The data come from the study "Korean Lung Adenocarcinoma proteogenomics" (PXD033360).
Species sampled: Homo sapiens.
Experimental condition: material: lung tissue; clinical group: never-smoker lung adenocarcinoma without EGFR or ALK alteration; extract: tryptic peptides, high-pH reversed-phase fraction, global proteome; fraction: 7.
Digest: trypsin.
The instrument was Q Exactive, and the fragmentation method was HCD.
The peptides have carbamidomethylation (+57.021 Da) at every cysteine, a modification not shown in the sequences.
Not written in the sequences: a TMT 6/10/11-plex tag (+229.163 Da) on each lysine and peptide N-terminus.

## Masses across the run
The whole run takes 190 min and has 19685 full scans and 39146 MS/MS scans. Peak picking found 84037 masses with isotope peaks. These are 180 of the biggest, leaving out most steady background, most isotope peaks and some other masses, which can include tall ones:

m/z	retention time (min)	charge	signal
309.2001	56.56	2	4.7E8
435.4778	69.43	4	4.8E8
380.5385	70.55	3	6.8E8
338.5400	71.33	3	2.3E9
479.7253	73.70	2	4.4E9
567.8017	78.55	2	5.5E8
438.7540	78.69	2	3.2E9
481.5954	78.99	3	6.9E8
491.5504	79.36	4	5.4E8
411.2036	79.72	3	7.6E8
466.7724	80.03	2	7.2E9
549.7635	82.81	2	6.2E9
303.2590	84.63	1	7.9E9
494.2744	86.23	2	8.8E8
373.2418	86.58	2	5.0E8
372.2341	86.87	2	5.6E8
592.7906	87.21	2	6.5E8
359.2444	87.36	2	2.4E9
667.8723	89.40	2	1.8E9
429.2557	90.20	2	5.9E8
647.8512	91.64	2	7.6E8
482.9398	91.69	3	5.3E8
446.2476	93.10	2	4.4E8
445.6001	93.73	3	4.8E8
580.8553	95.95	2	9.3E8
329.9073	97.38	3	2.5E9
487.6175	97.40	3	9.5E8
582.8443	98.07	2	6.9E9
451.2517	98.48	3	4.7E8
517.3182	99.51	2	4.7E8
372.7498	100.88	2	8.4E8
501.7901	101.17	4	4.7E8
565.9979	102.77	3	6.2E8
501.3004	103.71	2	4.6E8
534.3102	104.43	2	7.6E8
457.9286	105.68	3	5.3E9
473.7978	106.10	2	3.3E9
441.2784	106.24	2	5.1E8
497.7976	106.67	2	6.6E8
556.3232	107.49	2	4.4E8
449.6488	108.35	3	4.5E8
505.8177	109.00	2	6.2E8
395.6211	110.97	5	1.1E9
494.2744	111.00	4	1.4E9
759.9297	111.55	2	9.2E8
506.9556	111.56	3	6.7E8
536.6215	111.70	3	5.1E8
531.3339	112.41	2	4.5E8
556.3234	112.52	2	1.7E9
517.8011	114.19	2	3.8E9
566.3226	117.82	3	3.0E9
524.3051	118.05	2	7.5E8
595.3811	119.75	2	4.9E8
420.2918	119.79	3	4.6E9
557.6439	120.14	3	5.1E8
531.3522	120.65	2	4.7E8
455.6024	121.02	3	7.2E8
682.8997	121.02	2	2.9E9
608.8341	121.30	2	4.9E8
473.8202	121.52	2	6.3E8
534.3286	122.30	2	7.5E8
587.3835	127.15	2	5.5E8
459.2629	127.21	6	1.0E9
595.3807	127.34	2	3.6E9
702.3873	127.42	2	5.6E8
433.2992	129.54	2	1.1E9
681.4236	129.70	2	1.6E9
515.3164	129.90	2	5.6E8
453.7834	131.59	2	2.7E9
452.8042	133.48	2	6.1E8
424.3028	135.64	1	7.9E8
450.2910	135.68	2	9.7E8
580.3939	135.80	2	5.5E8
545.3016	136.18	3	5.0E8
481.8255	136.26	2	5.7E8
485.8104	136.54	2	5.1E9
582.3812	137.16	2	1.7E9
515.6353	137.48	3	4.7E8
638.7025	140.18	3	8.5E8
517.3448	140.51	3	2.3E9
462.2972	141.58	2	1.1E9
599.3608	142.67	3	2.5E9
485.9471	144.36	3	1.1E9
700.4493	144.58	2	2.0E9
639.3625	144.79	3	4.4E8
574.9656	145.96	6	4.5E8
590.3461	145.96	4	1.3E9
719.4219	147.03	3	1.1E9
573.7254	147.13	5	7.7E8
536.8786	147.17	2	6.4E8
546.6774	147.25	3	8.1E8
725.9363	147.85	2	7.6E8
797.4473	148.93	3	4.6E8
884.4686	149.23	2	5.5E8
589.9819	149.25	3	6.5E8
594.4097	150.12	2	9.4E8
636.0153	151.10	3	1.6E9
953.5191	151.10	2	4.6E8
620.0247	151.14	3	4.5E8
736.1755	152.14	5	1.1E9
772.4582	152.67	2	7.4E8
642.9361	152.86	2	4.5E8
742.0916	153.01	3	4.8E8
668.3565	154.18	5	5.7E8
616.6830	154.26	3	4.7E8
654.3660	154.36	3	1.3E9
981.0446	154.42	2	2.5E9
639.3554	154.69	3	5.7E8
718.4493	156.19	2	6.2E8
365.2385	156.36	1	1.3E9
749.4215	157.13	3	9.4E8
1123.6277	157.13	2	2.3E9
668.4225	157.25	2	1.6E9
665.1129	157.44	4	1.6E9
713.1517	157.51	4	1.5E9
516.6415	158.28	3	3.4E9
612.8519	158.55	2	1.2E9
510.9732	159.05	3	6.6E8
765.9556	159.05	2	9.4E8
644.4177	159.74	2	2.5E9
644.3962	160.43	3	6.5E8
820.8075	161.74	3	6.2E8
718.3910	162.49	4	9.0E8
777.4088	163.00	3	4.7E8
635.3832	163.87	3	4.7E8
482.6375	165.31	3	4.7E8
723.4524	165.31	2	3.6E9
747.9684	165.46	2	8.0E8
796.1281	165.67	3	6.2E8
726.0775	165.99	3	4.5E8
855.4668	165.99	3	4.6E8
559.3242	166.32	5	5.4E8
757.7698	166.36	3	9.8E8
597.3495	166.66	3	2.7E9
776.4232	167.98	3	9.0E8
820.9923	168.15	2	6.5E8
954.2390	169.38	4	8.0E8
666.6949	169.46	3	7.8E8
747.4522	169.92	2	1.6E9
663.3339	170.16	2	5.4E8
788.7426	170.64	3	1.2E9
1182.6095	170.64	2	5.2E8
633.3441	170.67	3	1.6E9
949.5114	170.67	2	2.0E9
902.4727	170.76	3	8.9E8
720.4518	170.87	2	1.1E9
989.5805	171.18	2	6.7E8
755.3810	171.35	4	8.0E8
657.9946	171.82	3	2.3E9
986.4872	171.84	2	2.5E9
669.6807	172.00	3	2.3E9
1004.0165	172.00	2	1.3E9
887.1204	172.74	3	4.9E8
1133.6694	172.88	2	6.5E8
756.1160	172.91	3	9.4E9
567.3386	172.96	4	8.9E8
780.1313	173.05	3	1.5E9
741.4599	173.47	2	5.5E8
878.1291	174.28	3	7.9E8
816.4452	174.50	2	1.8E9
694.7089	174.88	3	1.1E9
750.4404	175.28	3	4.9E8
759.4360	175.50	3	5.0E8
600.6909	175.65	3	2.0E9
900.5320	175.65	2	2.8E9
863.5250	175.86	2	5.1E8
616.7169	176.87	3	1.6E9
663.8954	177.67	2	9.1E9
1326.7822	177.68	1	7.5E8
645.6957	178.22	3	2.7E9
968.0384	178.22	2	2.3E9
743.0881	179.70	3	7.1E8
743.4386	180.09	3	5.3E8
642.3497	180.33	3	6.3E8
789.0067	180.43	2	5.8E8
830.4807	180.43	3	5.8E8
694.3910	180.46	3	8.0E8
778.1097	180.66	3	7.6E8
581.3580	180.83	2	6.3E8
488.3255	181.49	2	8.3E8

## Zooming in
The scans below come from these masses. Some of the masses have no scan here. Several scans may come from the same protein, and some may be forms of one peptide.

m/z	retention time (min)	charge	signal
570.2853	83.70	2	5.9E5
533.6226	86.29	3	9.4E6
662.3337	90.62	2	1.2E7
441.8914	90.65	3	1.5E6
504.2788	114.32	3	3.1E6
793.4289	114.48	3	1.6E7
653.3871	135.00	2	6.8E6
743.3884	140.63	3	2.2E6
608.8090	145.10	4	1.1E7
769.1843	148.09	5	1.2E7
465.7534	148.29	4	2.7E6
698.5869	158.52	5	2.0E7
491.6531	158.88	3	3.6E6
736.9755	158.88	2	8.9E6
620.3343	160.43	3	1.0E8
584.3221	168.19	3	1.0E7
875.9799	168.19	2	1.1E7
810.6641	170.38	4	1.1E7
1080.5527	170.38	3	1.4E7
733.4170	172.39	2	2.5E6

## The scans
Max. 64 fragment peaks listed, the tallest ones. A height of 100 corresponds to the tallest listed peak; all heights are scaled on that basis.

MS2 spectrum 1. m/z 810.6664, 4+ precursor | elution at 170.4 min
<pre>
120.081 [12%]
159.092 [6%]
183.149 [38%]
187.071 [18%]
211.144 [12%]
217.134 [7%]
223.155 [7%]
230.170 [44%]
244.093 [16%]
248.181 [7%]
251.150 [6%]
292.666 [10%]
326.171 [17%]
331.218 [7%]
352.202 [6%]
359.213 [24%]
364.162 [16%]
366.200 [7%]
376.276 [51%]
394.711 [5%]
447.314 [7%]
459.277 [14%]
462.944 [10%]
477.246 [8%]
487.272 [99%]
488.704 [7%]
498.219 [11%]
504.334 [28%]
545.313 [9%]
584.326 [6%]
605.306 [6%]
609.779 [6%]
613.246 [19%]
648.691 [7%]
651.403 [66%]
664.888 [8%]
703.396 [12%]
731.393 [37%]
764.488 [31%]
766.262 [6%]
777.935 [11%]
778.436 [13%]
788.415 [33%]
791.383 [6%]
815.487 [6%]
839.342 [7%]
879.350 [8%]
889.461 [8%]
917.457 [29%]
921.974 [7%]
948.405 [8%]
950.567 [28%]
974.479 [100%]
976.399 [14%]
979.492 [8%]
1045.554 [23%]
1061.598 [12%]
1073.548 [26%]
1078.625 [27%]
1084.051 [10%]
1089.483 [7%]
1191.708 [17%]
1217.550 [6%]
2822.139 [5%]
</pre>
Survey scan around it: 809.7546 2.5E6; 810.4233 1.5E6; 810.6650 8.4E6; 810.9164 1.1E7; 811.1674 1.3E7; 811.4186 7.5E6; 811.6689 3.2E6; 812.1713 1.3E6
Matches:
1. EQPFGEGVPLDGDDPEHIQWIFQK (99%)
Peak assignments:
<pre>
120.081 [12%] immonium F
159.092 [6%] immonium W
183.149 [38%] internal PL-CO
187.071 [18%] internal GE
211.144 [12%] internal PL
217.134 [7%] ?
223.155 [7%] internal HI-CO
230.170 [44%] whole tag
244.093 [16%] internal GEG
248.181 [7%] ?
251.150 [6%] internal HI
292.666 [10%] ?
326.171 [17%] internal PLD
331.218 [7%] a(1)
352.202 [6%] ?
359.213 [24%] b(1)
364.162 [16%] internal PEH
366.200 [7%] ?
376.276 [51%] y(1)
394.711 [5%] ?
447.314 [7%] ?
459.277 [14%] a(2)
462.944 [10%] ?
477.246 [8%] internal PEHI
487.272 [99%] b(2)
488.704 [7%] ?
498.219 [11%] internal PLDGD
504.334 [28%] y(2)
545.313 [9%] ?
584.326 [6%] b(3)
605.306 [6%] internal PEHIQ
609.779 [6%] ?
613.246 [19%] internal PLDGDD
648.691 [7%] ?
651.403 [66%] y(3)
664.888 [8%] y(8)++
703.396 [12%] a(4)
731.393 [37%] b(4)
764.488 [31%] y(4)
766.262 [6%] ?
777.935 [11%] y(10)++
778.436 [13%] y(10)++ isotope
788.415 [33%] b(5)
791.383 [6%] internal PEHIQW
815.487 [6%] ?
839.342 [7%] ?
879.350 [8%] ?
889.461 [8%] a(6)
917.457 [29%] b(6)
921.974 [7%] ?
948.405 [8%] ?
950.567 [28%] y(5)
974.479 [100%] b(7)
976.399 [14%] ?
979.492 [8%] ?
1045.554 [23%] a(8)
1061.598 [12%] y(6)-NH3
1073.548 [26%] b(8)
1078.625 [27%] y(6)
1084.051 [10%] y(16)++
1089.483 [7%] ?
1191.708 [17%] y(7)
1217.550 [6%] ?
2822.139 [5%] ?
</pre>

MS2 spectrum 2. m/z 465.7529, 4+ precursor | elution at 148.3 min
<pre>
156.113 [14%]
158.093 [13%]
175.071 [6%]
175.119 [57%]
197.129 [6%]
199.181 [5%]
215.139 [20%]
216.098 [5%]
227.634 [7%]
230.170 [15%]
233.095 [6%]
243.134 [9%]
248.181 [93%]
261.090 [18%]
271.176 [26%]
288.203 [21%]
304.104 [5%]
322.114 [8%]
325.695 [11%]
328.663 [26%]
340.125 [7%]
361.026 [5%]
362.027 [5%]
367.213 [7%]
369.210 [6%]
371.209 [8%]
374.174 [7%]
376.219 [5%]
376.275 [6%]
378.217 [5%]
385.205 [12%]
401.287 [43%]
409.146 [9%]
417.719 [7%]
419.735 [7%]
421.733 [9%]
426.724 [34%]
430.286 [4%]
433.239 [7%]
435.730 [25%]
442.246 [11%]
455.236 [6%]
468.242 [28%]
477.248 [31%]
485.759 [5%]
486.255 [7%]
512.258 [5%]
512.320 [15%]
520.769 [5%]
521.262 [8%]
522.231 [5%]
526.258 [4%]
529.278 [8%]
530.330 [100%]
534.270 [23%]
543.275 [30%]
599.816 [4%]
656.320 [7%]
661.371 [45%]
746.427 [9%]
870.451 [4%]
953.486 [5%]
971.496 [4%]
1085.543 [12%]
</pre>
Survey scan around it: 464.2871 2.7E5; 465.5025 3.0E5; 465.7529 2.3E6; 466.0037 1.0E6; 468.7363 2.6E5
Matches:
1. DSHSLTTNIMEILR picked at isotope +1 (99%)
Peak assignments:
<pre>
156.113 [14%] ?
158.093 [13%] y(1)-NH3
175.071 [6%] ?
175.119 [57%] y(1)
197.129 [6%] internal LT-H2O
199.181 [5%] ?
215.139 [20%] internal LT
216.098 [5%] internal TN
227.634 [7%] ?
230.170 [15%] whole tag
233.095 [6%] internal ME-CO
243.134 [9%] internal EI
248.181 [93%] ?
261.090 [18%] internal ME
271.176 [26%] y(2)-NH3
288.203 [21%] y(2)
304.104 [5%] ?
322.114 [8%] ?
325.695 [11%] ?
328.663 [26%] b(4)++
340.125 [7%] ?
361.026 [5%] ?
362.027 [5%] ?
367.213 [7%] ?
369.210 [6%] ?
371.209 [8%] ?
374.174 [7%] internal IME
376.219 [5%] ?
376.275 [6%] ?
378.217 [5%] ?
385.205 [12%] b(5)++
401.287 [43%] y(3)
409.146 [9%] ?
417.719 [7%] ?
419.735 [7%] ?
421.733 [9%] ?
426.724 [34%] b(6)-H2O++
430.286 [4%] ?
433.239 [7%] ?
435.730 [25%] b(6)++
442.246 [11%] ?
455.236 [6%] ?
468.242 [28%] ?
477.248 [31%] b(7)-H2O++
485.759 [5%] ?
486.255 [7%] b(7)++
512.258 [5%] ?
512.320 [15%] y(4)-H2O
520.769 [5%] ?
521.262 [8%] ?
522.231 [5%] ?
526.258 [4%] ?
529.278 [8%] ?
530.330 [100%] y(4)
534.270 [23%] b(8)-H2O++
543.275 [30%] b(8)++
599.816 [4%] b(9)++
656.320 [7%] b(4)
661.371 [45%] y(5)
746.427 [9%] ?
870.451 [4%] b(6)
953.486 [5%] b(7)-H2O
971.496 [4%] b(7)
1085.543 [12%] b(8)
</pre>

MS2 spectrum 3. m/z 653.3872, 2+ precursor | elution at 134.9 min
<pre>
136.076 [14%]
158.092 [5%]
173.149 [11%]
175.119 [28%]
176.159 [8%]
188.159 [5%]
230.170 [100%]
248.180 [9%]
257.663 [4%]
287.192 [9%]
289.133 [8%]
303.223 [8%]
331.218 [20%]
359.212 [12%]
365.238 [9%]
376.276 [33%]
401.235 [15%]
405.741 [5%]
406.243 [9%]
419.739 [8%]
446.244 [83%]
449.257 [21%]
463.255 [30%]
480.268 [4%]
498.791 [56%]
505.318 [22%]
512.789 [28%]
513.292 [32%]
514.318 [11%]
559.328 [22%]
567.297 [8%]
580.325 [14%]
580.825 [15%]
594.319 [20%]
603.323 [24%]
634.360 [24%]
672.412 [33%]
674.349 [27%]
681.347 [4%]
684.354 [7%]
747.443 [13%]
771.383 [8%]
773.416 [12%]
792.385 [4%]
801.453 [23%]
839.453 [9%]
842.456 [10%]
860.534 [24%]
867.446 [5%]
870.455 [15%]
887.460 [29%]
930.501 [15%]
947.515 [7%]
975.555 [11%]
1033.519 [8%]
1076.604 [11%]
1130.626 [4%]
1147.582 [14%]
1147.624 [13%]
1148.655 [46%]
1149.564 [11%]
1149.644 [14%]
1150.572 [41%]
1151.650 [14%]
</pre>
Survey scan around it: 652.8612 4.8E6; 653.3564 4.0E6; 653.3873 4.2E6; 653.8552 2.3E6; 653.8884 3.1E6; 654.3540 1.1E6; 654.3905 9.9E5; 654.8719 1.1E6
Matches:
1. TDLLEEK (45%)
2. TDLIEEK (45%)
3. TDILEEK (10%)
I/L variants: identical fragment masses.
Peak assignments for the first candidate:
<pre>
136.076 [14%] ?
158.092 [5%] ?
173.149 [11%] ?
175.119 [28%] ?
176.159 [8%] ?
188.159 [5%] ?
230.170 [100%] whole tag
248.180 [9%] ?
257.663 [4%] ?
287.192 [9%] ?
289.133 [8%] ?
303.223 [8%] a(1)
331.218 [20%] b(1)
359.212 [12%] ?
365.238 [9%] ?
376.276 [33%] y(1)
401.235 [15%] ?
405.741 [5%] ?
406.243 [9%] ?
419.739 [8%] ?
446.244 [83%] b(2)
449.257 [21%] ?
463.255 [30%] ?
480.268 [4%] ?
498.791 [56%] ?
505.318 [22%] y(2)
512.789 [28%] ?
513.292 [32%] ?
514.318 [11%] ?
559.328 [22%] b(3)
567.297 [8%] ?
580.325 [14%] ?
580.825 [15%] ?
594.319 [20%] ?
603.323 [24%] ?
634.360 [24%] y(3)
672.412 [33%] b(4)
674.349 [27%] ?
681.347 [4%] ?
684.354 [7%] ?
747.443 [13%] y(4)
771.383 [8%] ?
773.416 [12%] ?
792.385 [4%] ?
801.453 [23%] b(5)
839.453 [9%] ?
842.456 [10%] ?
860.534 [24%] y(5)
867.446 [5%] ?
870.455 [15%] ?
887.460 [29%] ?
930.501 [15%] b(6)
947.515 [7%] ?
975.555 [11%] y(6)
1033.519 [8%] ?
1076.604 [11%] ?
1130.626 [4%] ?
1147.582 [14%] ?
1147.624 [13%] ?
1148.655 [46%] ?
1149.564 [11%] ?
1149.644 [14%] ?
1150.572 [41%] ?
1151.650 [14%] ?
</pre>
Likely interfering peptide: GNLCVNLMR (2+, m/z 653.35): y(1) 175.119, b(2) 401.235, b(3) 514.318, b(4) 674.349, b(5) 773.416, y(6) 792.385, b(6) 887.460

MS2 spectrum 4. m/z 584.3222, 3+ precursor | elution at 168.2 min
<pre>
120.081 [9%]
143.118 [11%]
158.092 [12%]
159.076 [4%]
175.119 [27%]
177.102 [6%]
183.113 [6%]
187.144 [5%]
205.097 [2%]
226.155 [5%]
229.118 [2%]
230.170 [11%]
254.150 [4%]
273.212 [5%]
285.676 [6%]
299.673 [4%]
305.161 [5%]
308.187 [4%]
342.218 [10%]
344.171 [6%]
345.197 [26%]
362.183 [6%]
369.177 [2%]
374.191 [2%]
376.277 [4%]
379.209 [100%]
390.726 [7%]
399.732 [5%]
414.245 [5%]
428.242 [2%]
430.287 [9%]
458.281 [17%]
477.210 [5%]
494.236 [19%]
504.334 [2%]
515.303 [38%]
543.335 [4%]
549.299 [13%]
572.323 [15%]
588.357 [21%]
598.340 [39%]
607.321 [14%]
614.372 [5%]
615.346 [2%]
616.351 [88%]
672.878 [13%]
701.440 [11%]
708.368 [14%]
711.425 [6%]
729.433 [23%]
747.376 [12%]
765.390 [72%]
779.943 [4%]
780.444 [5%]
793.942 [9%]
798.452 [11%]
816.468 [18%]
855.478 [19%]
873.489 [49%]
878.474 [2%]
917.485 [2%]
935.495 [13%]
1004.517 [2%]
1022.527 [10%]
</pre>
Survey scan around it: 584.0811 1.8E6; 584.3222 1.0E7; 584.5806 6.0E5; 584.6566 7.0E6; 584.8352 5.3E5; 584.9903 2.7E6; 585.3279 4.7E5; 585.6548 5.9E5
Matches:
1. DLGTLSGIGTLDGFR (99%)
Peak assignments:
<pre>
120.081 [9%] immonium F
143.118 [11%] ?
158.092 [12%] y(1)-NH3
159.076 [4%] internal GT
175.119 [27%] y(1)
177.102 [6%] internal GF-CO
183.113 [6%] ?
187.144 [5%] ?
205.097 [2%] internal GF
226.155 [5%] ?
229.118 [2%] internal LD
230.170 [11%] whole tag
254.150 [4%] ?
273.212 [5%] ?
285.676 [6%] ?
299.673 [4%] ?
305.161 [5%] y(2)-NH3
308.187 [4%] ?
342.218 [10%] ?
344.171 [6%] ?
345.197 [26%] b(1)
362.183 [6%] y(3)-NH3
369.177 [2%] ?
374.191 [2%] y(7)-H2O++
376.277 [4%] ?
379.209 [100%] y(3)
390.726 [7%] ?
399.732 [5%] ?
414.245 [5%] ?
428.242 [2%] ?
430.287 [9%] a(2)
458.281 [17%] b(2)
477.210 [5%] y(4)-NH3
494.236 [19%] y(4)
504.334 [2%] ?
515.303 [38%] b(3)
543.335 [4%] ?
549.299 [13%] ?
572.323 [15%] ?
588.357 [21%] a(4)
598.340 [39%] b(4)-H2O
607.321 [14%] y(5)
614.372 [5%] ?
615.346 [2%] ?
616.351 [88%] b(4)
672.878 [13%] ?
701.440 [11%] a(5)
708.368 [14%] y(6)
711.425 [6%] b(5)-H2O
729.433 [23%] b(5)
747.376 [12%] y(7)-H2O
765.390 [72%] y(7)
779.943 [4%] ?
780.444 [5%] ?
793.942 [9%] ?
798.452 [11%] b(6)-H2O
816.468 [18%] b(6)
855.478 [19%] b(7)-H2O
873.489 [49%] b(7)
878.474 [2%] y(8)
917.485 [2%] y(9)-H2O
935.495 [13%] y(9)
1004.517 [2%] y(10)-H2O
1022.527 [10%] y(10)
</pre>

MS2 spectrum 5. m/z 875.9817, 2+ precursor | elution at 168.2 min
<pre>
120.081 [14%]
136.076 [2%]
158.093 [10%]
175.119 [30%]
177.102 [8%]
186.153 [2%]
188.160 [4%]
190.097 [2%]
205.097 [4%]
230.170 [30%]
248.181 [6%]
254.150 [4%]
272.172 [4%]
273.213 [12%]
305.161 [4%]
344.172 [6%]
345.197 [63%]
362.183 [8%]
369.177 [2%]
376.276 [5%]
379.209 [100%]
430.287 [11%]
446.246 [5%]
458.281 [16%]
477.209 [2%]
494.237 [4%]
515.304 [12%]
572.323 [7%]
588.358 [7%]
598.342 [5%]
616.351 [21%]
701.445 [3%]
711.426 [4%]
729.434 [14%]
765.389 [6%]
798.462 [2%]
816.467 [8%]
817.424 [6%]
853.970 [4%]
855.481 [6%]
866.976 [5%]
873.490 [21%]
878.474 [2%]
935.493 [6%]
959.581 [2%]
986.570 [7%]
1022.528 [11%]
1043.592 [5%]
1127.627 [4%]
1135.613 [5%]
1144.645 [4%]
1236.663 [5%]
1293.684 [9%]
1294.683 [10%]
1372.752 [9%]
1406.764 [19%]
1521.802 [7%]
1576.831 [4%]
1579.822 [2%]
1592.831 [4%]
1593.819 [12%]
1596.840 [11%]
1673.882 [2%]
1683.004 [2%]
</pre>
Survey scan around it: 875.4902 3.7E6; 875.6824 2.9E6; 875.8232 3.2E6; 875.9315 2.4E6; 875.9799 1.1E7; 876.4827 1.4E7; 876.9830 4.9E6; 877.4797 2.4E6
The same neutral mass as scan 4, in a different charge state and at about the same time. Shared peaks include that scan's b(7), y(1), y(3), y(4), y(7), y(8), y(9) and y(10).
Matches:
1. DLGTLSGIGTLDGFR (99%)
Peak assignments:
<pre>
120.081 [14%] immonium F
136.076 [2%] ?
158.093 [10%] y(1)-NH3
175.119 [30%] y(1)
177.102 [8%] internal GF-CO
186.153 [2%] ?
188.160 [4%] ?
190.097 [2%] ?
205.097 [4%] internal GF
230.170 [30%] whole tag
248.181 [6%] ?
254.150 [4%] ?
272.172 [4%] ?
273.213 [12%] ?
305.161 [4%] y(2)-NH3
344.172 [6%] ?
345.197 [63%] b(1)
362.183 [8%] y(3)-NH3
369.177 [2%] ?
376.276 [5%] ?
379.209 [100%] y(3)
430.287 [11%] a(2)
446.246 [5%] ?
458.281 [16%] b(2)
477.209 [2%] y(4)-NH3
494.237 [4%] y(4)
515.304 [12%] b(3)
572.323 [7%] ?
588.358 [7%] a(4)
598.342 [5%] b(4)-H2O
616.351 [21%] b(4)
701.445 [3%] a(5)
711.426 [4%] b(5)-H2O
729.434 [14%] b(5)
765.389 [6%] y(7)
798.462 [2%] b(6)-H2O
816.467 [8%] b(6)
817.424 [6%] ?
853.970 [4%] ?
855.481 [6%] b(7)-H2O
866.976 [5%] p-H2O++
873.490 [21%] b(7)
878.474 [2%] y(8)
935.493 [6%] y(9)
959.581 [2%] ?
986.570 [7%] b(8)
1022.528 [11%] y(10)
1043.592 [5%] b(9)
1127.627 [4%] ?
1135.613 [5%] y(11)
1144.645 [4%] b(10)
1236.663 [5%] y(12)
1293.684 [9%] y(13)
1294.683 [10%] y(13) isotope
1372.752 [9%] b(12)
1406.764 [19%] y(14)
1521.802 [7%] ?
1576.831 [4%] b(14)
1579.822 [2%] ?
1592.831 [4%] ?
1593.819 [12%] ?
1596.840 [11%] ?
1673.882 [2%] ?
1683.004 [2%] ?
</pre>

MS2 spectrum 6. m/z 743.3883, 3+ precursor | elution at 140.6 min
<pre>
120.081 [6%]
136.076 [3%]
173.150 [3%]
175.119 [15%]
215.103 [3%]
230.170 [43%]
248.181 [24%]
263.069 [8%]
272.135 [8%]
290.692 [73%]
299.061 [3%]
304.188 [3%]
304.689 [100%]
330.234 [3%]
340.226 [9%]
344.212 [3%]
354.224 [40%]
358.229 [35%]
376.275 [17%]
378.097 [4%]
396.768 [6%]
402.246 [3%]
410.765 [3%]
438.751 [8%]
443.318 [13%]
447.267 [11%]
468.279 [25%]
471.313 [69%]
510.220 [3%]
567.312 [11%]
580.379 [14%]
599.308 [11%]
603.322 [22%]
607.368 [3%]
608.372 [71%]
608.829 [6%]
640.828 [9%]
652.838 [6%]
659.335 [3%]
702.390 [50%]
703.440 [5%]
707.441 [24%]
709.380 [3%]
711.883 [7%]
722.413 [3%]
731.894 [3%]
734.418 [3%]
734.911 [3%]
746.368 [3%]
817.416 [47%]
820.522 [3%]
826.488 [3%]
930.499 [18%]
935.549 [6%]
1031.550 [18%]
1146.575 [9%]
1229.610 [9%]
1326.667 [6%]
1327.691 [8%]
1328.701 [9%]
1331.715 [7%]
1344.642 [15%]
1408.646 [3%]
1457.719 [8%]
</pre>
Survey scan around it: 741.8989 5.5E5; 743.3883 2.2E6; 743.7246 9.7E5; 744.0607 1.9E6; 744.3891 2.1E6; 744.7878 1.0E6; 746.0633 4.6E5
Matches:
1. QIHVIDM(+15.99)DTIDVSNLNR (99%)
Peak assignments:
<pre>
120.081 [6%] ?
136.076 [3%] ?
173.150 [3%] ?
175.119 [15%] y(1)
215.103 [3%] internal DV
230.170 [43%] whole tag
248.181 [24%] ?
263.069 [8%] internal DM(+15.99)
272.135 [8%] y(2)-NH3
290.692 [73%] ?
299.061 [3%] ?
304.188 [3%] ?
304.689 [100%] b(3)++
330.234 [3%] a(1)
340.226 [9%] ?
344.212 [3%] ?
354.224 [40%] b(4)++
358.229 [35%] b(1)
376.275 [17%] ?
378.097 [4%] internal DM(+15.99)D
396.768 [6%] ?
402.246 [3%] y(3)
410.765 [3%] b(5)++
438.751 [8%] ?
443.318 [13%] a(2)
447.267 [11%] ?
468.279 [25%] b(6)++
471.313 [69%] b(2)
510.220 [3%] ?
567.312 [11%] ?
580.379 [14%] a(3)
599.308 [11%] b(8)++
603.322 [22%] y(5)
607.368 [3%] ?
608.372 [71%] b(3)
608.829 [6%] ?
640.828 [9%] b(9)-H2O++
652.838 [6%] ?
659.335 [3%] ?
702.390 [50%] y(6)
703.440 [5%] ?
707.441 [24%] b(4)
709.380 [3%] ?
711.883 [7%] ?
722.413 [3%] ?
731.894 [3%] ?
734.418 [3%] ?
734.911 [3%] ?
746.368 [3%] ?
817.416 [47%] y(7)
820.522 [3%] b(5)
826.488 [3%] ?
930.499 [18%] y(8)
935.549 [6%] b(6)
1031.550 [18%] y(9)
1146.575 [9%] y(10)
1229.610 [9%] y(11)-CH4SO
1326.667 [6%] ?
1327.691 [8%] ?
1328.701 [9%] ?
1331.715 [7%] ?
1344.642 [15%] y(12)-CH4SO
1408.646 [3%] y(12)
1457.719 [8%] y(13)-CH4SO
</pre>

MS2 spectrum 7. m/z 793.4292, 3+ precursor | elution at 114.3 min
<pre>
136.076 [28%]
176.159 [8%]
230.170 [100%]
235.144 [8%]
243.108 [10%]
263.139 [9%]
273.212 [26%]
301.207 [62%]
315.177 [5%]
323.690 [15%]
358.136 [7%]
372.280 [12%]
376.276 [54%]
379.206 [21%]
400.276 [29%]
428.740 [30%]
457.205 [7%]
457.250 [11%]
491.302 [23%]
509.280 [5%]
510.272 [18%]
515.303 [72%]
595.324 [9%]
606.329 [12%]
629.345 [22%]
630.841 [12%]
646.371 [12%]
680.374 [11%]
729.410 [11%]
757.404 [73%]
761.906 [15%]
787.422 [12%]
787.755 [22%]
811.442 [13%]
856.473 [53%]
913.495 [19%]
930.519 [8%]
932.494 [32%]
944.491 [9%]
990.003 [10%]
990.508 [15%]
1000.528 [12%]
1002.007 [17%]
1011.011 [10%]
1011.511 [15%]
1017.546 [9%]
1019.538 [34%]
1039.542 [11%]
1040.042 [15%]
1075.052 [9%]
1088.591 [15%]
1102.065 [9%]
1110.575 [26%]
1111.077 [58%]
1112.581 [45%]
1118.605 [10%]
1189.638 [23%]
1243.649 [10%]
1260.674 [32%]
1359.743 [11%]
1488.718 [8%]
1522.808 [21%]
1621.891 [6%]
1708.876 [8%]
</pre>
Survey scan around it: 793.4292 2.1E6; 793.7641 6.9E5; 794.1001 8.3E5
Matches:
1. AVDNQVYVATASPARDDK (99%)
Peak assignments:
<pre>
136.076 [28%] immonium Y
176.159 [8%] ?
230.170 [100%] whole tag
235.144 [8%] internal VY-CO
243.108 [10%] internal NQ
263.139 [9%] internal VY
273.212 [26%] a(1)
301.207 [62%] b(1)
315.177 [5%] ?
323.690 [15%] ?
358.136 [7%] internal DNQ
372.280 [12%] a(2)
376.276 [54%] y(1)
379.206 [21%] ?
400.276 [29%] b(2)
428.740 [30%] ?
457.205 [7%] internal VDNQ
457.250 [11%] y(6)-NH3++
491.302 [23%] y(2)
509.280 [5%] y(7)++
510.272 [18%] ?
515.303 [72%] b(3)
595.324 [9%] y(9)++
606.329 [12%] y(3)
629.345 [22%] b(4)
630.841 [12%] y(10)++
646.371 [12%] ?
680.374 [11%] y(11)++
729.410 [11%] a(5)
757.404 [73%] b(5)
761.906 [15%] y(12)++
787.422 [12%] p-H2O+++
787.755 [22%] p-NH3+++
811.442 [13%] y(13)++
856.473 [53%] b(6)
913.495 [19%] y(6)-NH3
930.519 [8%] y(6)
932.494 [32%] y(15)++
944.491 [9%] b(16)++
990.003 [10%] y(16)++
990.508 [15%] y(16)++ isotope
1000.528 [12%] y(7)-NH3
1002.007 [17%] b(17)++
1011.011 [10%] ?
1011.511 [15%] ?
1017.546 [9%] y(7)
1019.538 [34%] b(7)
1039.542 [11%] y(17)++
1040.042 [15%] y(17)++ isotope
1075.052 [9%] ?
1088.591 [15%] y(8)
1102.065 [9%] ?
1110.575 [26%] ?
1111.077 [58%] ?
1112.581 [45%] ?
1118.605 [10%] b(8)
1189.638 [23%] b(9)
1243.649 [10%] y(10)-NH3
1260.674 [32%] y(10)
1359.743 [11%] y(11)
1488.718 [8%] ?
1522.808 [21%] y(12)
1621.891 [6%] ?
1708.876 [8%] ?
</pre>

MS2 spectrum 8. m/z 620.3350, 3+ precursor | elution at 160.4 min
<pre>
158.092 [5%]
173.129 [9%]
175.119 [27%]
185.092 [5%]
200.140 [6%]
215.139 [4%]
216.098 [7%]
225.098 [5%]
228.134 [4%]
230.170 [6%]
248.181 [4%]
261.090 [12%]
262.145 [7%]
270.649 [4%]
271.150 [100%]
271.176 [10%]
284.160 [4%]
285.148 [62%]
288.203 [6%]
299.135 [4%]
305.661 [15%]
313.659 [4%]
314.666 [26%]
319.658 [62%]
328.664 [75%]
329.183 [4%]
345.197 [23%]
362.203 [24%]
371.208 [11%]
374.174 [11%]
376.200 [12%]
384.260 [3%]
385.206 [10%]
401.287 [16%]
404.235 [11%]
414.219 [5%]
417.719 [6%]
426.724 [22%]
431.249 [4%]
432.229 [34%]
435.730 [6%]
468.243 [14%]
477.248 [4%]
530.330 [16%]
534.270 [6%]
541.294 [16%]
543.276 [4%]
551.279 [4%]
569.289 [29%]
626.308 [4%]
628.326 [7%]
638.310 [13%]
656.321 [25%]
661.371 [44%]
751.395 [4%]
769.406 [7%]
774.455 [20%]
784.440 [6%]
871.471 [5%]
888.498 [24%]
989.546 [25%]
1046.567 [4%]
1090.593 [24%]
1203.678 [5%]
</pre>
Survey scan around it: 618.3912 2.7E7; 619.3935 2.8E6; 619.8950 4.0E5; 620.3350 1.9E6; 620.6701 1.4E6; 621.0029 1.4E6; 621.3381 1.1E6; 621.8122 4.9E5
Matches:
1. DSHSLTTNIMEILR (99%)
Peak assignments:
<pre>
158.092 [5%] y(1)-NH3
173.129 [9%] ?
175.119 [27%] y(1)
185.092 [5%] ?
200.140 [6%] internal NI-CO
215.139 [4%] internal LT
216.098 [7%] internal TN
225.098 [5%] internal SH
228.134 [4%] internal NI
230.170 [6%] whole tag
248.181 [4%] ?
261.090 [12%] internal ME
262.145 [7%] ?
270.649 [4%] ?
271.150 [100%] ?
271.176 [10%] y(2)-NH3
284.160 [4%] ?
285.148 [62%] b(3)++
288.203 [6%] y(2)
299.135 [4%] ?
305.661 [15%] ?
313.659 [4%] ?
314.666 [26%] ?
319.658 [62%] b(4)-H2O++
328.664 [75%] b(4)++
329.183 [4%] internal TNI
345.197 [23%] b(1)
362.203 [24%] ?
371.208 [11%] ?
374.174 [11%] internal IME
376.200 [12%] b(5)-H2O++
384.260 [3%] y(3)-NH3
385.206 [10%] b(5)++
401.287 [16%] y(3)
404.235 [11%] a(2)
414.219 [5%] b(2)-H2O
417.719 [6%] ?
426.724 [22%] b(6)-H2O++
431.249 [4%] ?
432.229 [34%] b(2)
435.730 [6%] b(6)++
468.243 [14%] ?
477.248 [4%] b(7)-H2O++
530.330 [16%] y(4)
534.270 [6%] b(8)-H2O++
541.294 [16%] a(3)
543.276 [4%] b(8)++
551.279 [4%] b(3)-H2O
569.289 [29%] b(3)
626.308 [4%] ?
628.326 [7%] a(4)
638.310 [13%] b(4)-H2O
656.321 [25%] b(4)
661.371 [44%] y(5)
751.395 [4%] b(5)-H2O
769.406 [7%] b(5)
774.455 [20%] y(6)
784.440 [6%] ?
871.471 [5%] y(7)-NH3
888.498 [24%] y(7)
989.546 [25%] y(8)
1046.567 [4%] ?
1090.593 [24%] y(9)
1203.678 [5%] y(10)
</pre>

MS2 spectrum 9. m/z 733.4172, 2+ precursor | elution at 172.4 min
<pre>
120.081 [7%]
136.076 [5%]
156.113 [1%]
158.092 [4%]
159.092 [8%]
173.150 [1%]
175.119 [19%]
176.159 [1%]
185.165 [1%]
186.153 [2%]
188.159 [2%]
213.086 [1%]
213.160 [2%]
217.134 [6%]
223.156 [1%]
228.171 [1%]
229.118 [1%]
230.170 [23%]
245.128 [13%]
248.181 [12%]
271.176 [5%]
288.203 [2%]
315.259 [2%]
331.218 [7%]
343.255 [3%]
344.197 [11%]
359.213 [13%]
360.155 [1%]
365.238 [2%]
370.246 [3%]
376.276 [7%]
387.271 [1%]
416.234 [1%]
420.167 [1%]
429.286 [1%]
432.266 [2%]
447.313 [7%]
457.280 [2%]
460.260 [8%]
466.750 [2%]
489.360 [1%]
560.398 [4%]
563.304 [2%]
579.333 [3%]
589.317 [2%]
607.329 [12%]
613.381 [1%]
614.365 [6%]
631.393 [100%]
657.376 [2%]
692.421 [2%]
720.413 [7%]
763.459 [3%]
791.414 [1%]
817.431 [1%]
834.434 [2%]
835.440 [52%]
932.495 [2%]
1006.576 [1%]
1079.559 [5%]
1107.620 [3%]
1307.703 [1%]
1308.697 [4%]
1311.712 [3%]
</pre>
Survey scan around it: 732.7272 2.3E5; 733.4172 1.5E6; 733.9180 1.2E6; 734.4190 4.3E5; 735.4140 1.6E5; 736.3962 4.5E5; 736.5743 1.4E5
Matches:
1. ETFLDPFVLR (99%)
Peak assignments:
<pre>
120.081 [7%] immonium F
136.076 [5%] ?
156.113 [1%] ?
158.092 [4%] y(1)-NH3
159.092 [8%] ?
173.150 [1%] ?
175.119 [19%] y(1)
176.159 [1%] ?
185.165 [1%] internal VL-CO
186.153 [2%] ?
188.159 [2%] ?
213.086 [1%] internal DP
213.160 [2%] internal VL
217.134 [6%] internal PF-CO
223.156 [1%] ?
228.171 [1%] ?
229.118 [1%] internal LD
230.170 [23%] whole tag
245.128 [13%] internal PF
248.181 [12%] ?
271.176 [5%] y(2)-NH3
288.203 [2%] y(2)
315.259 [2%] ?
331.218 [7%] a(1)
343.255 [3%] ?
344.197 [11%] internal PFV
359.213 [13%] b(1)
360.155 [1%] internal DPF
365.238 [2%] ?
370.246 [3%] y(3)-NH3
376.276 [7%] ?
387.271 [1%] y(3)
416.234 [1%] ?
420.167 [1%] ?
429.286 [1%] ?
432.266 [2%] a(2)
447.313 [7%] ?
457.280 [2%] internal PFVL
460.260 [8%] b(2)
466.750 [2%] ?
489.360 [1%] ?
560.398 [4%] ?
563.304 [2%] ?
579.333 [3%] a(3)
589.317 [2%] b(3)-H2O
607.329 [12%] b(3)
613.381 [1%] ?
614.365 [6%] y(5)-NH3
631.393 [100%] y(5)
657.376 [2%] ?
692.421 [2%] a(4)
720.413 [7%] b(4)
763.459 [3%] ?
791.414 [1%] ?
817.431 [1%] b(5)-H2O
834.434 [2%] ?
835.440 [52%] b(5)
932.495 [2%] b(6)
1006.576 [1%] y(8)
1079.559 [5%] b(7)
1107.620 [3%] y(9)
1307.703 [1%] ?
1308.697 [4%] ?
1311.712 [3%] ?
</pre>

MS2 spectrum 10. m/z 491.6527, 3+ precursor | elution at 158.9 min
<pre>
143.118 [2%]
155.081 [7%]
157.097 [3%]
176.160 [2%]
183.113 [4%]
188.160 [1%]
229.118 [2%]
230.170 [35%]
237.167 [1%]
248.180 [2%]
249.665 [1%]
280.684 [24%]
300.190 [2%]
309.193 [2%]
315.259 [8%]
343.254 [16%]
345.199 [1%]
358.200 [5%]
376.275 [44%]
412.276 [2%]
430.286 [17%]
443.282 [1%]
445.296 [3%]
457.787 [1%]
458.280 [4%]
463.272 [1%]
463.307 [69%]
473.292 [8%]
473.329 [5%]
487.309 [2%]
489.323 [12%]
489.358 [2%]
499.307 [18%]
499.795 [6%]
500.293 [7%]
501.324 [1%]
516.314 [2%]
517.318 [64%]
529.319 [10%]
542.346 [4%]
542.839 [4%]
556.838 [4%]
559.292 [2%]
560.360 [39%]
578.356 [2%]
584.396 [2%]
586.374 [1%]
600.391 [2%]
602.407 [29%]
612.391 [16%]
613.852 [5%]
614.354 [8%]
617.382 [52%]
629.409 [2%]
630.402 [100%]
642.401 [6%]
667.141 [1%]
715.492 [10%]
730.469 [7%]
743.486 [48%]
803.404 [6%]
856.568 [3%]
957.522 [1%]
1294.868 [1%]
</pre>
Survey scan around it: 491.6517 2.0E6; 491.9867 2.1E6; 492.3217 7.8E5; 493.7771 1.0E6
Matches:
1. LSSLIIGPSK (99%)
Peak assignments:
<pre>
143.118 [2%] ?
155.081 [7%] internal GP
157.097 [3%] ?
176.160 [2%] ?
183.113 [4%] ?
188.160 [1%] ?
229.118 [2%] ?
230.170 [35%] whole tag
237.167 [1%] ?
248.180 [2%] ?
249.665 [1%] ?
280.684 [24%] y(3)++
300.190 [2%] y(4)-H2O++
309.193 [2%] y(4)++
315.259 [8%] a(1)
343.254 [16%] b(1)
345.199 [1%] ?
358.200 [5%] ?
376.275 [44%] y(1)
412.276 [2%] b(2)-H2O
430.286 [17%] b(2)
443.282 [1%] ?
445.296 [3%] y(2)-H2O
457.787 [1%] ?
458.280 [4%] ?
463.272 [1%] ?
463.307 [69%] y(2)
473.292 [8%] ?
473.329 [5%] ?
487.309 [2%] ?
489.323 [12%] a(3)
489.358 [2%] ?
499.307 [18%] b(3)-H2O
499.795 [6%] ?
500.293 [7%] ?
501.324 [1%] ?
516.314 [2%] ?
517.318 [64%] b(3)
529.319 [10%] ?
542.346 [4%] y(3)-H2O
542.839 [4%] ?
556.838 [4%] ?
559.292 [2%] ?
560.360 [39%] y(3)
578.356 [2%] ?
584.396 [2%] ?
586.374 [1%] ?
600.391 [2%] ?
602.407 [29%] a(4)
612.391 [16%] b(4)-H2O
613.852 [5%] ?
614.354 [8%] ?
617.382 [52%] y(4)
629.409 [2%] ?
630.402 [100%] b(4)
642.401 [6%] ?
667.141 [1%] ?
715.492 [10%] a(5)
730.469 [7%] y(5)
743.486 [48%] b(5)
803.404 [6%] ?
856.568 [3%] b(6)
957.522 [1%] ?
1294.868 [1%] ?
</pre>

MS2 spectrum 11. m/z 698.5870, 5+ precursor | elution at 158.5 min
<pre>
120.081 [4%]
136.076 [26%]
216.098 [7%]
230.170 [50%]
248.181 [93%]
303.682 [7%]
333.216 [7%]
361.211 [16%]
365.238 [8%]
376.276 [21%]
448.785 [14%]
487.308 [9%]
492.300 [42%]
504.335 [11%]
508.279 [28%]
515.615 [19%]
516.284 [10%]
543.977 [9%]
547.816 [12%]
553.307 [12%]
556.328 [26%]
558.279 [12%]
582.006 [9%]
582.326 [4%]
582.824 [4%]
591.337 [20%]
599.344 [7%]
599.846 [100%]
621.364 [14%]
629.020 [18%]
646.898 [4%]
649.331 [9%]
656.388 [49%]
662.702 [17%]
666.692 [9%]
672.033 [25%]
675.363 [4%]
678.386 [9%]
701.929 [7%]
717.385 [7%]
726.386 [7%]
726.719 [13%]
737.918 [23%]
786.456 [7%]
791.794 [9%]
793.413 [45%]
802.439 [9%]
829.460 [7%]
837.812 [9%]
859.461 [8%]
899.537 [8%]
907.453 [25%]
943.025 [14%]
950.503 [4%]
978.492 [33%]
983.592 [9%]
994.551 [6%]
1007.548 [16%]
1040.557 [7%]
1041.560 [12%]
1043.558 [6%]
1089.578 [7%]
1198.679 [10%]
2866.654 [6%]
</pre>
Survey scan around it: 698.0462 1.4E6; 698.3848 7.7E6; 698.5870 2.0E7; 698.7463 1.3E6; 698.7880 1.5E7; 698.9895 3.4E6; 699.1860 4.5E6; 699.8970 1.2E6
Matches: not identified

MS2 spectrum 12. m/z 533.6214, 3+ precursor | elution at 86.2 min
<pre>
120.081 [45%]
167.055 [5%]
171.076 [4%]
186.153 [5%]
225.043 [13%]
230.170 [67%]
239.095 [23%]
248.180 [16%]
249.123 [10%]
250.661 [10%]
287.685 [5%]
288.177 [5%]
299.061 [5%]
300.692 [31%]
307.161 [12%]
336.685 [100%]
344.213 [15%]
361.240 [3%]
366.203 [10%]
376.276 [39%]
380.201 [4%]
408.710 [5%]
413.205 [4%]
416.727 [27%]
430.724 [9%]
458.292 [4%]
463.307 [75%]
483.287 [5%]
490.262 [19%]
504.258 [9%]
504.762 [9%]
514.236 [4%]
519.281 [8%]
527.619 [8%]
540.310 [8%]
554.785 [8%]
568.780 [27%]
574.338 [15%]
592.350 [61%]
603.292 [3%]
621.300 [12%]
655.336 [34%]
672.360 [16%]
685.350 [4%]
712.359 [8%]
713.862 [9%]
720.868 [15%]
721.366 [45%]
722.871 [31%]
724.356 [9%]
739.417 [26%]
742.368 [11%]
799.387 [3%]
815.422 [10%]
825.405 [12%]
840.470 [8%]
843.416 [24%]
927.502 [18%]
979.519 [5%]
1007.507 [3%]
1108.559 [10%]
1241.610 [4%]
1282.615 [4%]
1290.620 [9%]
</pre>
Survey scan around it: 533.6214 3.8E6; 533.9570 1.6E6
Matches:
1. NRGDSTFESK (99%)
Peak assignments:
<pre>
120.081 [45%] immonium F
167.055 [5%] ?
171.076 [4%] ?
186.153 [5%] ?
225.043 [13%] ?
230.170 [67%] whole tag
239.095 [23%] ?
248.180 [16%] ?
249.123 [10%] internal TF
250.661 [10%] b(2)++
287.685 [5%] ?
288.177 [5%] ?
299.061 [5%] ?
300.692 [31%] ?
307.161 [12%] ?
336.685 [100%] b(4)++
344.213 [15%] b(1)
361.240 [3%] ?
366.203 [10%] ?
376.276 [39%] y(1)
380.201 [4%] b(5)++
408.710 [5%] ?
413.205 [4%] ?
416.727 [27%] ?
430.724 [9%] b(6)++
458.292 [4%] ?
463.307 [75%] y(2)
483.287 [5%] b(2)-NH3
490.262 [19%] ?
504.258 [9%] b(7)++
504.762 [9%] b(7)++ isotope
514.236 [4%] ?
519.281 [8%] ?
527.619 [8%] p-H2O+++
540.310 [8%] b(3)-NH3
554.785 [8%] ?
568.780 [27%] b(8)++
574.338 [15%] y(3)-H2O
592.350 [61%] y(3)
603.292 [3%] b(9)-H2O++
621.300 [12%] ?
655.336 [34%] b(4)-NH3
672.360 [16%] b(4)
685.350 [4%] ?
712.359 [8%] ?
713.862 [9%] ?
720.868 [15%] ?
721.366 [45%] ?
722.871 [31%] ?
724.356 [9%] ?
739.417 [26%] y(4)
742.368 [11%] b(5)-NH3
799.387 [3%] ?
815.422 [10%] ?
825.405 [12%] ?
840.470 [8%] y(5)
843.416 [24%] b(6)-NH3
927.502 [18%] y(6)
979.519 [5%] a(7)
1007.507 [3%] b(7)
1108.559 [10%] ?
1241.610 [4%] ?
1282.615 [4%] ?
1290.620 [9%] ?
</pre>

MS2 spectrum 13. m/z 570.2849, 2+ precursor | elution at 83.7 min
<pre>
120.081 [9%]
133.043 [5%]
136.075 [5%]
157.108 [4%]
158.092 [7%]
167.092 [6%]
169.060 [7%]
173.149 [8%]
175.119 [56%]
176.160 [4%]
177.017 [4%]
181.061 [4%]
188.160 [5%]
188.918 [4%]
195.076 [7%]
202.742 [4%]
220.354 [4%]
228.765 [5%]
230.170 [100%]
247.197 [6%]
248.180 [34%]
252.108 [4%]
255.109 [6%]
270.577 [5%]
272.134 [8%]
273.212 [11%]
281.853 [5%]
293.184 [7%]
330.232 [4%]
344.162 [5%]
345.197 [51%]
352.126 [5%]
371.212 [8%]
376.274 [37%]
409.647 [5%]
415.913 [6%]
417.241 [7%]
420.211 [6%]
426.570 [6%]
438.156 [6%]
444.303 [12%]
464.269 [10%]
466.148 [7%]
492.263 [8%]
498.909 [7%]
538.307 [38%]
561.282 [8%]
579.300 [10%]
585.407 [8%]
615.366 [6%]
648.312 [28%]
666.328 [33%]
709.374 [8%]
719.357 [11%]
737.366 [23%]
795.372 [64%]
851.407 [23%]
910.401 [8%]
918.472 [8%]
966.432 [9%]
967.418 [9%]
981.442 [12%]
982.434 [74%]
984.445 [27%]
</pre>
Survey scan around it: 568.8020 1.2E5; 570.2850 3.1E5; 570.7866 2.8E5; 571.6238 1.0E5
Matches:
1. DFSSANNR (99%)
Peak assignments:
<pre>
120.081 [9%] immonium F
133.043 [5%] ?
136.075 [5%] ?
157.108 [4%] y(1)-H2O
158.092 [7%] y(1)-NH3
167.092 [6%] ?
169.060 [7%] ?
173.149 [8%] ?
175.119 [56%] y(1)
176.160 [4%] ?
177.017 [4%] ?
181.061 [4%] ?
188.160 [5%] ?
188.918 [4%] ?
195.076 [7%] ?
202.742 [4%] ?
220.354 [4%] ?
228.765 [5%] ?
230.170 [100%] whole tag
247.197 [6%] ?
248.180 [34%] ?
252.108 [4%] ?
255.109 [6%] ?
270.577 [5%] ?
272.134 [8%] y(2)-NH3
273.212 [11%] ?
281.853 [5%] ?
293.184 [7%] ?
330.232 [4%] ?
344.162 [5%] ?
345.197 [51%] b(1)
352.126 [5%] ?
371.212 [8%] ?
376.274 [37%] ?
409.647 [5%] ?
415.913 [6%] ?
417.241 [7%] ?
420.211 [6%] ?
426.570 [6%] ?
438.156 [6%] ?
444.303 [12%] ?
464.269 [10%] a(2)
466.148 [7%] ?
492.263 [8%] b(2)
498.909 [7%] ?
538.307 [38%] ?
561.282 [8%] ?
579.300 [10%] b(3)
585.407 [8%] ?
615.366 [6%] ?
648.312 [28%] y(6)
666.328 [33%] b(4)
709.374 [8%] a(5)
719.357 [11%] b(5)-H2O
737.366 [23%] b(5)
795.372 [64%] y(7)
851.407 [23%] b(6)
910.401 [8%] ?
918.472 [8%] ?
966.432 [9%] ?
967.418 [9%] ?
981.442 [12%] ?
982.434 [74%] ?
984.445 [27%] ?
</pre>

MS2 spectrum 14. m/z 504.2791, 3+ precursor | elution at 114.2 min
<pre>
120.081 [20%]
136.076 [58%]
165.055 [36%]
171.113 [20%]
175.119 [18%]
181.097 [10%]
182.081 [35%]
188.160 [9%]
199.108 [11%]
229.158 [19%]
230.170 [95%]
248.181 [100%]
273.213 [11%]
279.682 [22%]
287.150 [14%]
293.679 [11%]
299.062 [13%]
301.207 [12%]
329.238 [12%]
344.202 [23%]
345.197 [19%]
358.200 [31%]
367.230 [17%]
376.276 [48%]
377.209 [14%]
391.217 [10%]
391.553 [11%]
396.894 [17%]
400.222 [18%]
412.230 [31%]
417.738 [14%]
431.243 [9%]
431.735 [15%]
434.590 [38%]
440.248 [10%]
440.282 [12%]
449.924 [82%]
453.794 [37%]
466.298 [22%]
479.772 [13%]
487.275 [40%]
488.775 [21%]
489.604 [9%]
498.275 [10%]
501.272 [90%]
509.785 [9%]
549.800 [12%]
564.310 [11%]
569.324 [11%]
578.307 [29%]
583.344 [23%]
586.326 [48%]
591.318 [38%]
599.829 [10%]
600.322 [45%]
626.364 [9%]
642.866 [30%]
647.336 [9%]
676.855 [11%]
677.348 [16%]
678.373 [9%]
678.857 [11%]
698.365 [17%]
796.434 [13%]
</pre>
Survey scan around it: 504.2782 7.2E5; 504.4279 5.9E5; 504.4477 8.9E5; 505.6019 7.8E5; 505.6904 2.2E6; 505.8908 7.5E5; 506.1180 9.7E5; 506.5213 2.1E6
Matches:
1. AREEFRPTIY (99%)
Peak assignments:
<pre>
120.081 [20%] immonium F
136.076 [58%] immonium Y
165.055 [36%] ?
171.113 [20%] ?
175.119 [18%] ?
181.097 [10%] ?
182.081 [35%] y(1)
188.160 [9%] ?
199.108 [11%] ?
229.158 [19%] b(2)++
230.170 [95%] whole tag
248.181 [100%] ?
273.213 [11%] a(1)
279.682 [22%] ?
287.150 [14%] ?
293.679 [11%] b(3)++
299.062 [13%] ?
301.207 [12%] b(1)
329.238 [12%] ?
344.202 [23%] ?
345.197 [19%] ?
358.200 [31%] b(4)++
367.230 [17%] ?
376.276 [48%] ?
377.209 [14%] ?
391.217 [10%] ?
391.553 [11%] ?
396.894 [17%] ?
400.222 [18%] ?
412.230 [31%] ?
417.738 [14%] ?
431.243 [9%] ?
431.735 [15%] b(5)++
434.590 [38%] ?
440.248 [10%] ?
440.282 [12%] b(2)-NH3
449.924 [82%] ?
453.794 [37%] ?
466.298 [22%] ?
479.772 [13%] ?
487.275 [40%] ?
488.775 [21%] ?
489.604 [9%] ?
498.275 [10%] p-H2O+++
501.272 [90%] b(6)-NH3++
509.785 [9%] b(6)++
549.800 [12%] b(7)-NH3++
564.310 [11%] ?
569.324 [11%] b(3)-NH3
578.307 [29%] ?
583.344 [23%] ?
586.326 [48%] ?
591.318 [38%] ?
599.829 [10%] b(8)-H2O++
600.322 [45%] b(8)-NH3++
626.364 [9%] ?
642.866 [30%] ?
647.336 [9%] ?
676.855 [11%] ?
677.348 [16%] ?
678.373 [9%] ?
678.857 [11%] ?
698.365 [17%] b(4)-NH3
796.434 [13%] y(6)
</pre>

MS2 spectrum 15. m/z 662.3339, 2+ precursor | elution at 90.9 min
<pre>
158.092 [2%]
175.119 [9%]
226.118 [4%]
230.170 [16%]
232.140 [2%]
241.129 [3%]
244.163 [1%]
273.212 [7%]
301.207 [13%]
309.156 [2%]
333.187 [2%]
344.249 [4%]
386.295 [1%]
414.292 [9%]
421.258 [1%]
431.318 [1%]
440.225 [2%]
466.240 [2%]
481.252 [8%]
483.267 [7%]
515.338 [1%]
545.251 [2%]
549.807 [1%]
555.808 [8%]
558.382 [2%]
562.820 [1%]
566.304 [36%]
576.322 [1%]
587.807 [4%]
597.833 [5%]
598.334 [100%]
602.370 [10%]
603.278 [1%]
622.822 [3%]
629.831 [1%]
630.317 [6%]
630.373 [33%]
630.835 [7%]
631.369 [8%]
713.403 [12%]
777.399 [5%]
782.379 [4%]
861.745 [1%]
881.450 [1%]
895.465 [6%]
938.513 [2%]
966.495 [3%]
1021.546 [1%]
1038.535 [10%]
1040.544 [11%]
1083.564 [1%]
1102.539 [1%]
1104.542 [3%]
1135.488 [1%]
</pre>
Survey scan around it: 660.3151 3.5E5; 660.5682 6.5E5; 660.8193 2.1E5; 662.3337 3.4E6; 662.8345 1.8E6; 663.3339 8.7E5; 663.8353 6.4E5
Matches:
1. ALTDM(+15.99)PQM(+15.99)R (99%)
Peak assignments:
<pre>
158.092 [2%] y(1)-NH3
175.119 [9%] y(1)
226.118 [4%] ?
230.170 [16%] whole tag
232.140 [2%] ?
241.129 [3%] ?
244.163 [1%] ?
273.212 [7%] a(1)
301.207 [13%] b(1)
309.156 [2%] ?
333.187 [2%] ?
344.249 [4%] ?
386.295 [1%] a(2)
414.292 [9%] b(2)
421.258 [1%] ?
431.318 [1%] ?
440.225 [2%] ?
466.240 [2%] ?
481.252 [8%] ?
483.267 [7%] y(4)-CH4SO
515.338 [1%] b(3)
545.251 [2%] ?
549.807 [1%] ?
555.808 [8%] ?
558.382 [2%] ?
562.820 [1%] ?
566.304 [36%] ?
576.322 [1%] ?
587.807 [4%] ?
597.833 [5%] ?
598.334 [100%] ?
602.370 [10%] ?
603.278 [1%] ?
622.822 [3%] ?
629.831 [1%] ?
630.317 [6%] ?
630.373 [33%] ?
630.835 [7%] ?
631.369 [8%] ?
713.403 [12%] b(5)-CH4SO
777.399 [5%] b(5)
782.379 [4%] ?
861.745 [1%] ?
881.450 [1%] ?
895.465 [6%] ?
938.513 [2%] b(7)-CH4SO
966.495 [3%] ?
1021.546 [1%] ?
1038.535 [10%] ?
1040.544 [11%] ?
1083.564 [1%] ?
1102.539 [1%] ?
1104.542 [3%] ?
1135.488 [1%] ?
</pre>

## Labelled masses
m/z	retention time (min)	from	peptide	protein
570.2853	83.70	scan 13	DFSSANNR	FGA
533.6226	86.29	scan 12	NRGDSTFESK	FGA
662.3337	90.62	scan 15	ALTDM(+15.99)PQM(+15.99)R	FGA
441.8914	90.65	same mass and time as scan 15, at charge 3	ALTDM(+15.99)PQM(+15.99)R	FGA
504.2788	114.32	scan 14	AREEFRPTIY	GNA13
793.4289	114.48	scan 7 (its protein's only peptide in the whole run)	AVDNQVYVATASPARDDK	NIT2 (rests on one peptide)
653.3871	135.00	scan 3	TDLLEEK (I or L uncertain)	GNA13 (or a close relative)
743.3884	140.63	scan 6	QIHVIDM(+15.99)DTIDVSNLNR	UBA3
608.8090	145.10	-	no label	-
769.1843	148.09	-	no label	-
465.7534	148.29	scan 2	DSHSLTTNIMEILR picked at isotope +1	FGA
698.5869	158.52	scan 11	no label	-
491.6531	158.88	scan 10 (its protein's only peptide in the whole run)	LSSLIIGPSK	LARP4B (rests on one peptide)
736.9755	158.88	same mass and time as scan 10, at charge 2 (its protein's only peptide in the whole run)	LSSLIIGPSK	LARP4B (rests on one peptide)
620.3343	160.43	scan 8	DSHSLTTNIMEILR	FGA
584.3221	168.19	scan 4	DLGTLSGIGTLDGFR	FGA
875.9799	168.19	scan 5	DLGTLSGIGTLDGFR	FGA
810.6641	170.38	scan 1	EQPFGEGVPLDGDDPEHIQWIFQK	UBA3
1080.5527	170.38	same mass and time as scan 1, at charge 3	EQPFGEGVPLDGDDPEHIQWIFQK	UBA3
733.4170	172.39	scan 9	ETFLDPFVLR	PTPRG

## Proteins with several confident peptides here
- Scans 1 and 6: 2 peptides of NEDD8-activating enzyme E1 catalytic subunit (UBA3, Q8TBC4). These scans cover residues 95-111 and 261-284 of its 463 residues.
- Scans 2, 4, 5, 8, 12, 13 and 15: 5 peptides of Fibrinogen alpha chain (FGA, P02671). These scans cover residues 101-114, 116-123, 250-258, 496-510 and 590-599 of its 866 residues.
- Scans 3 and 14: 2 peptides of Guanine nucleotide-binding protein subunit alpha-13 (GNA13, Q14344). These scans cover residues 80-89 and 293-299 of its 377 residues. 1 of the peptides could also come from a close relative.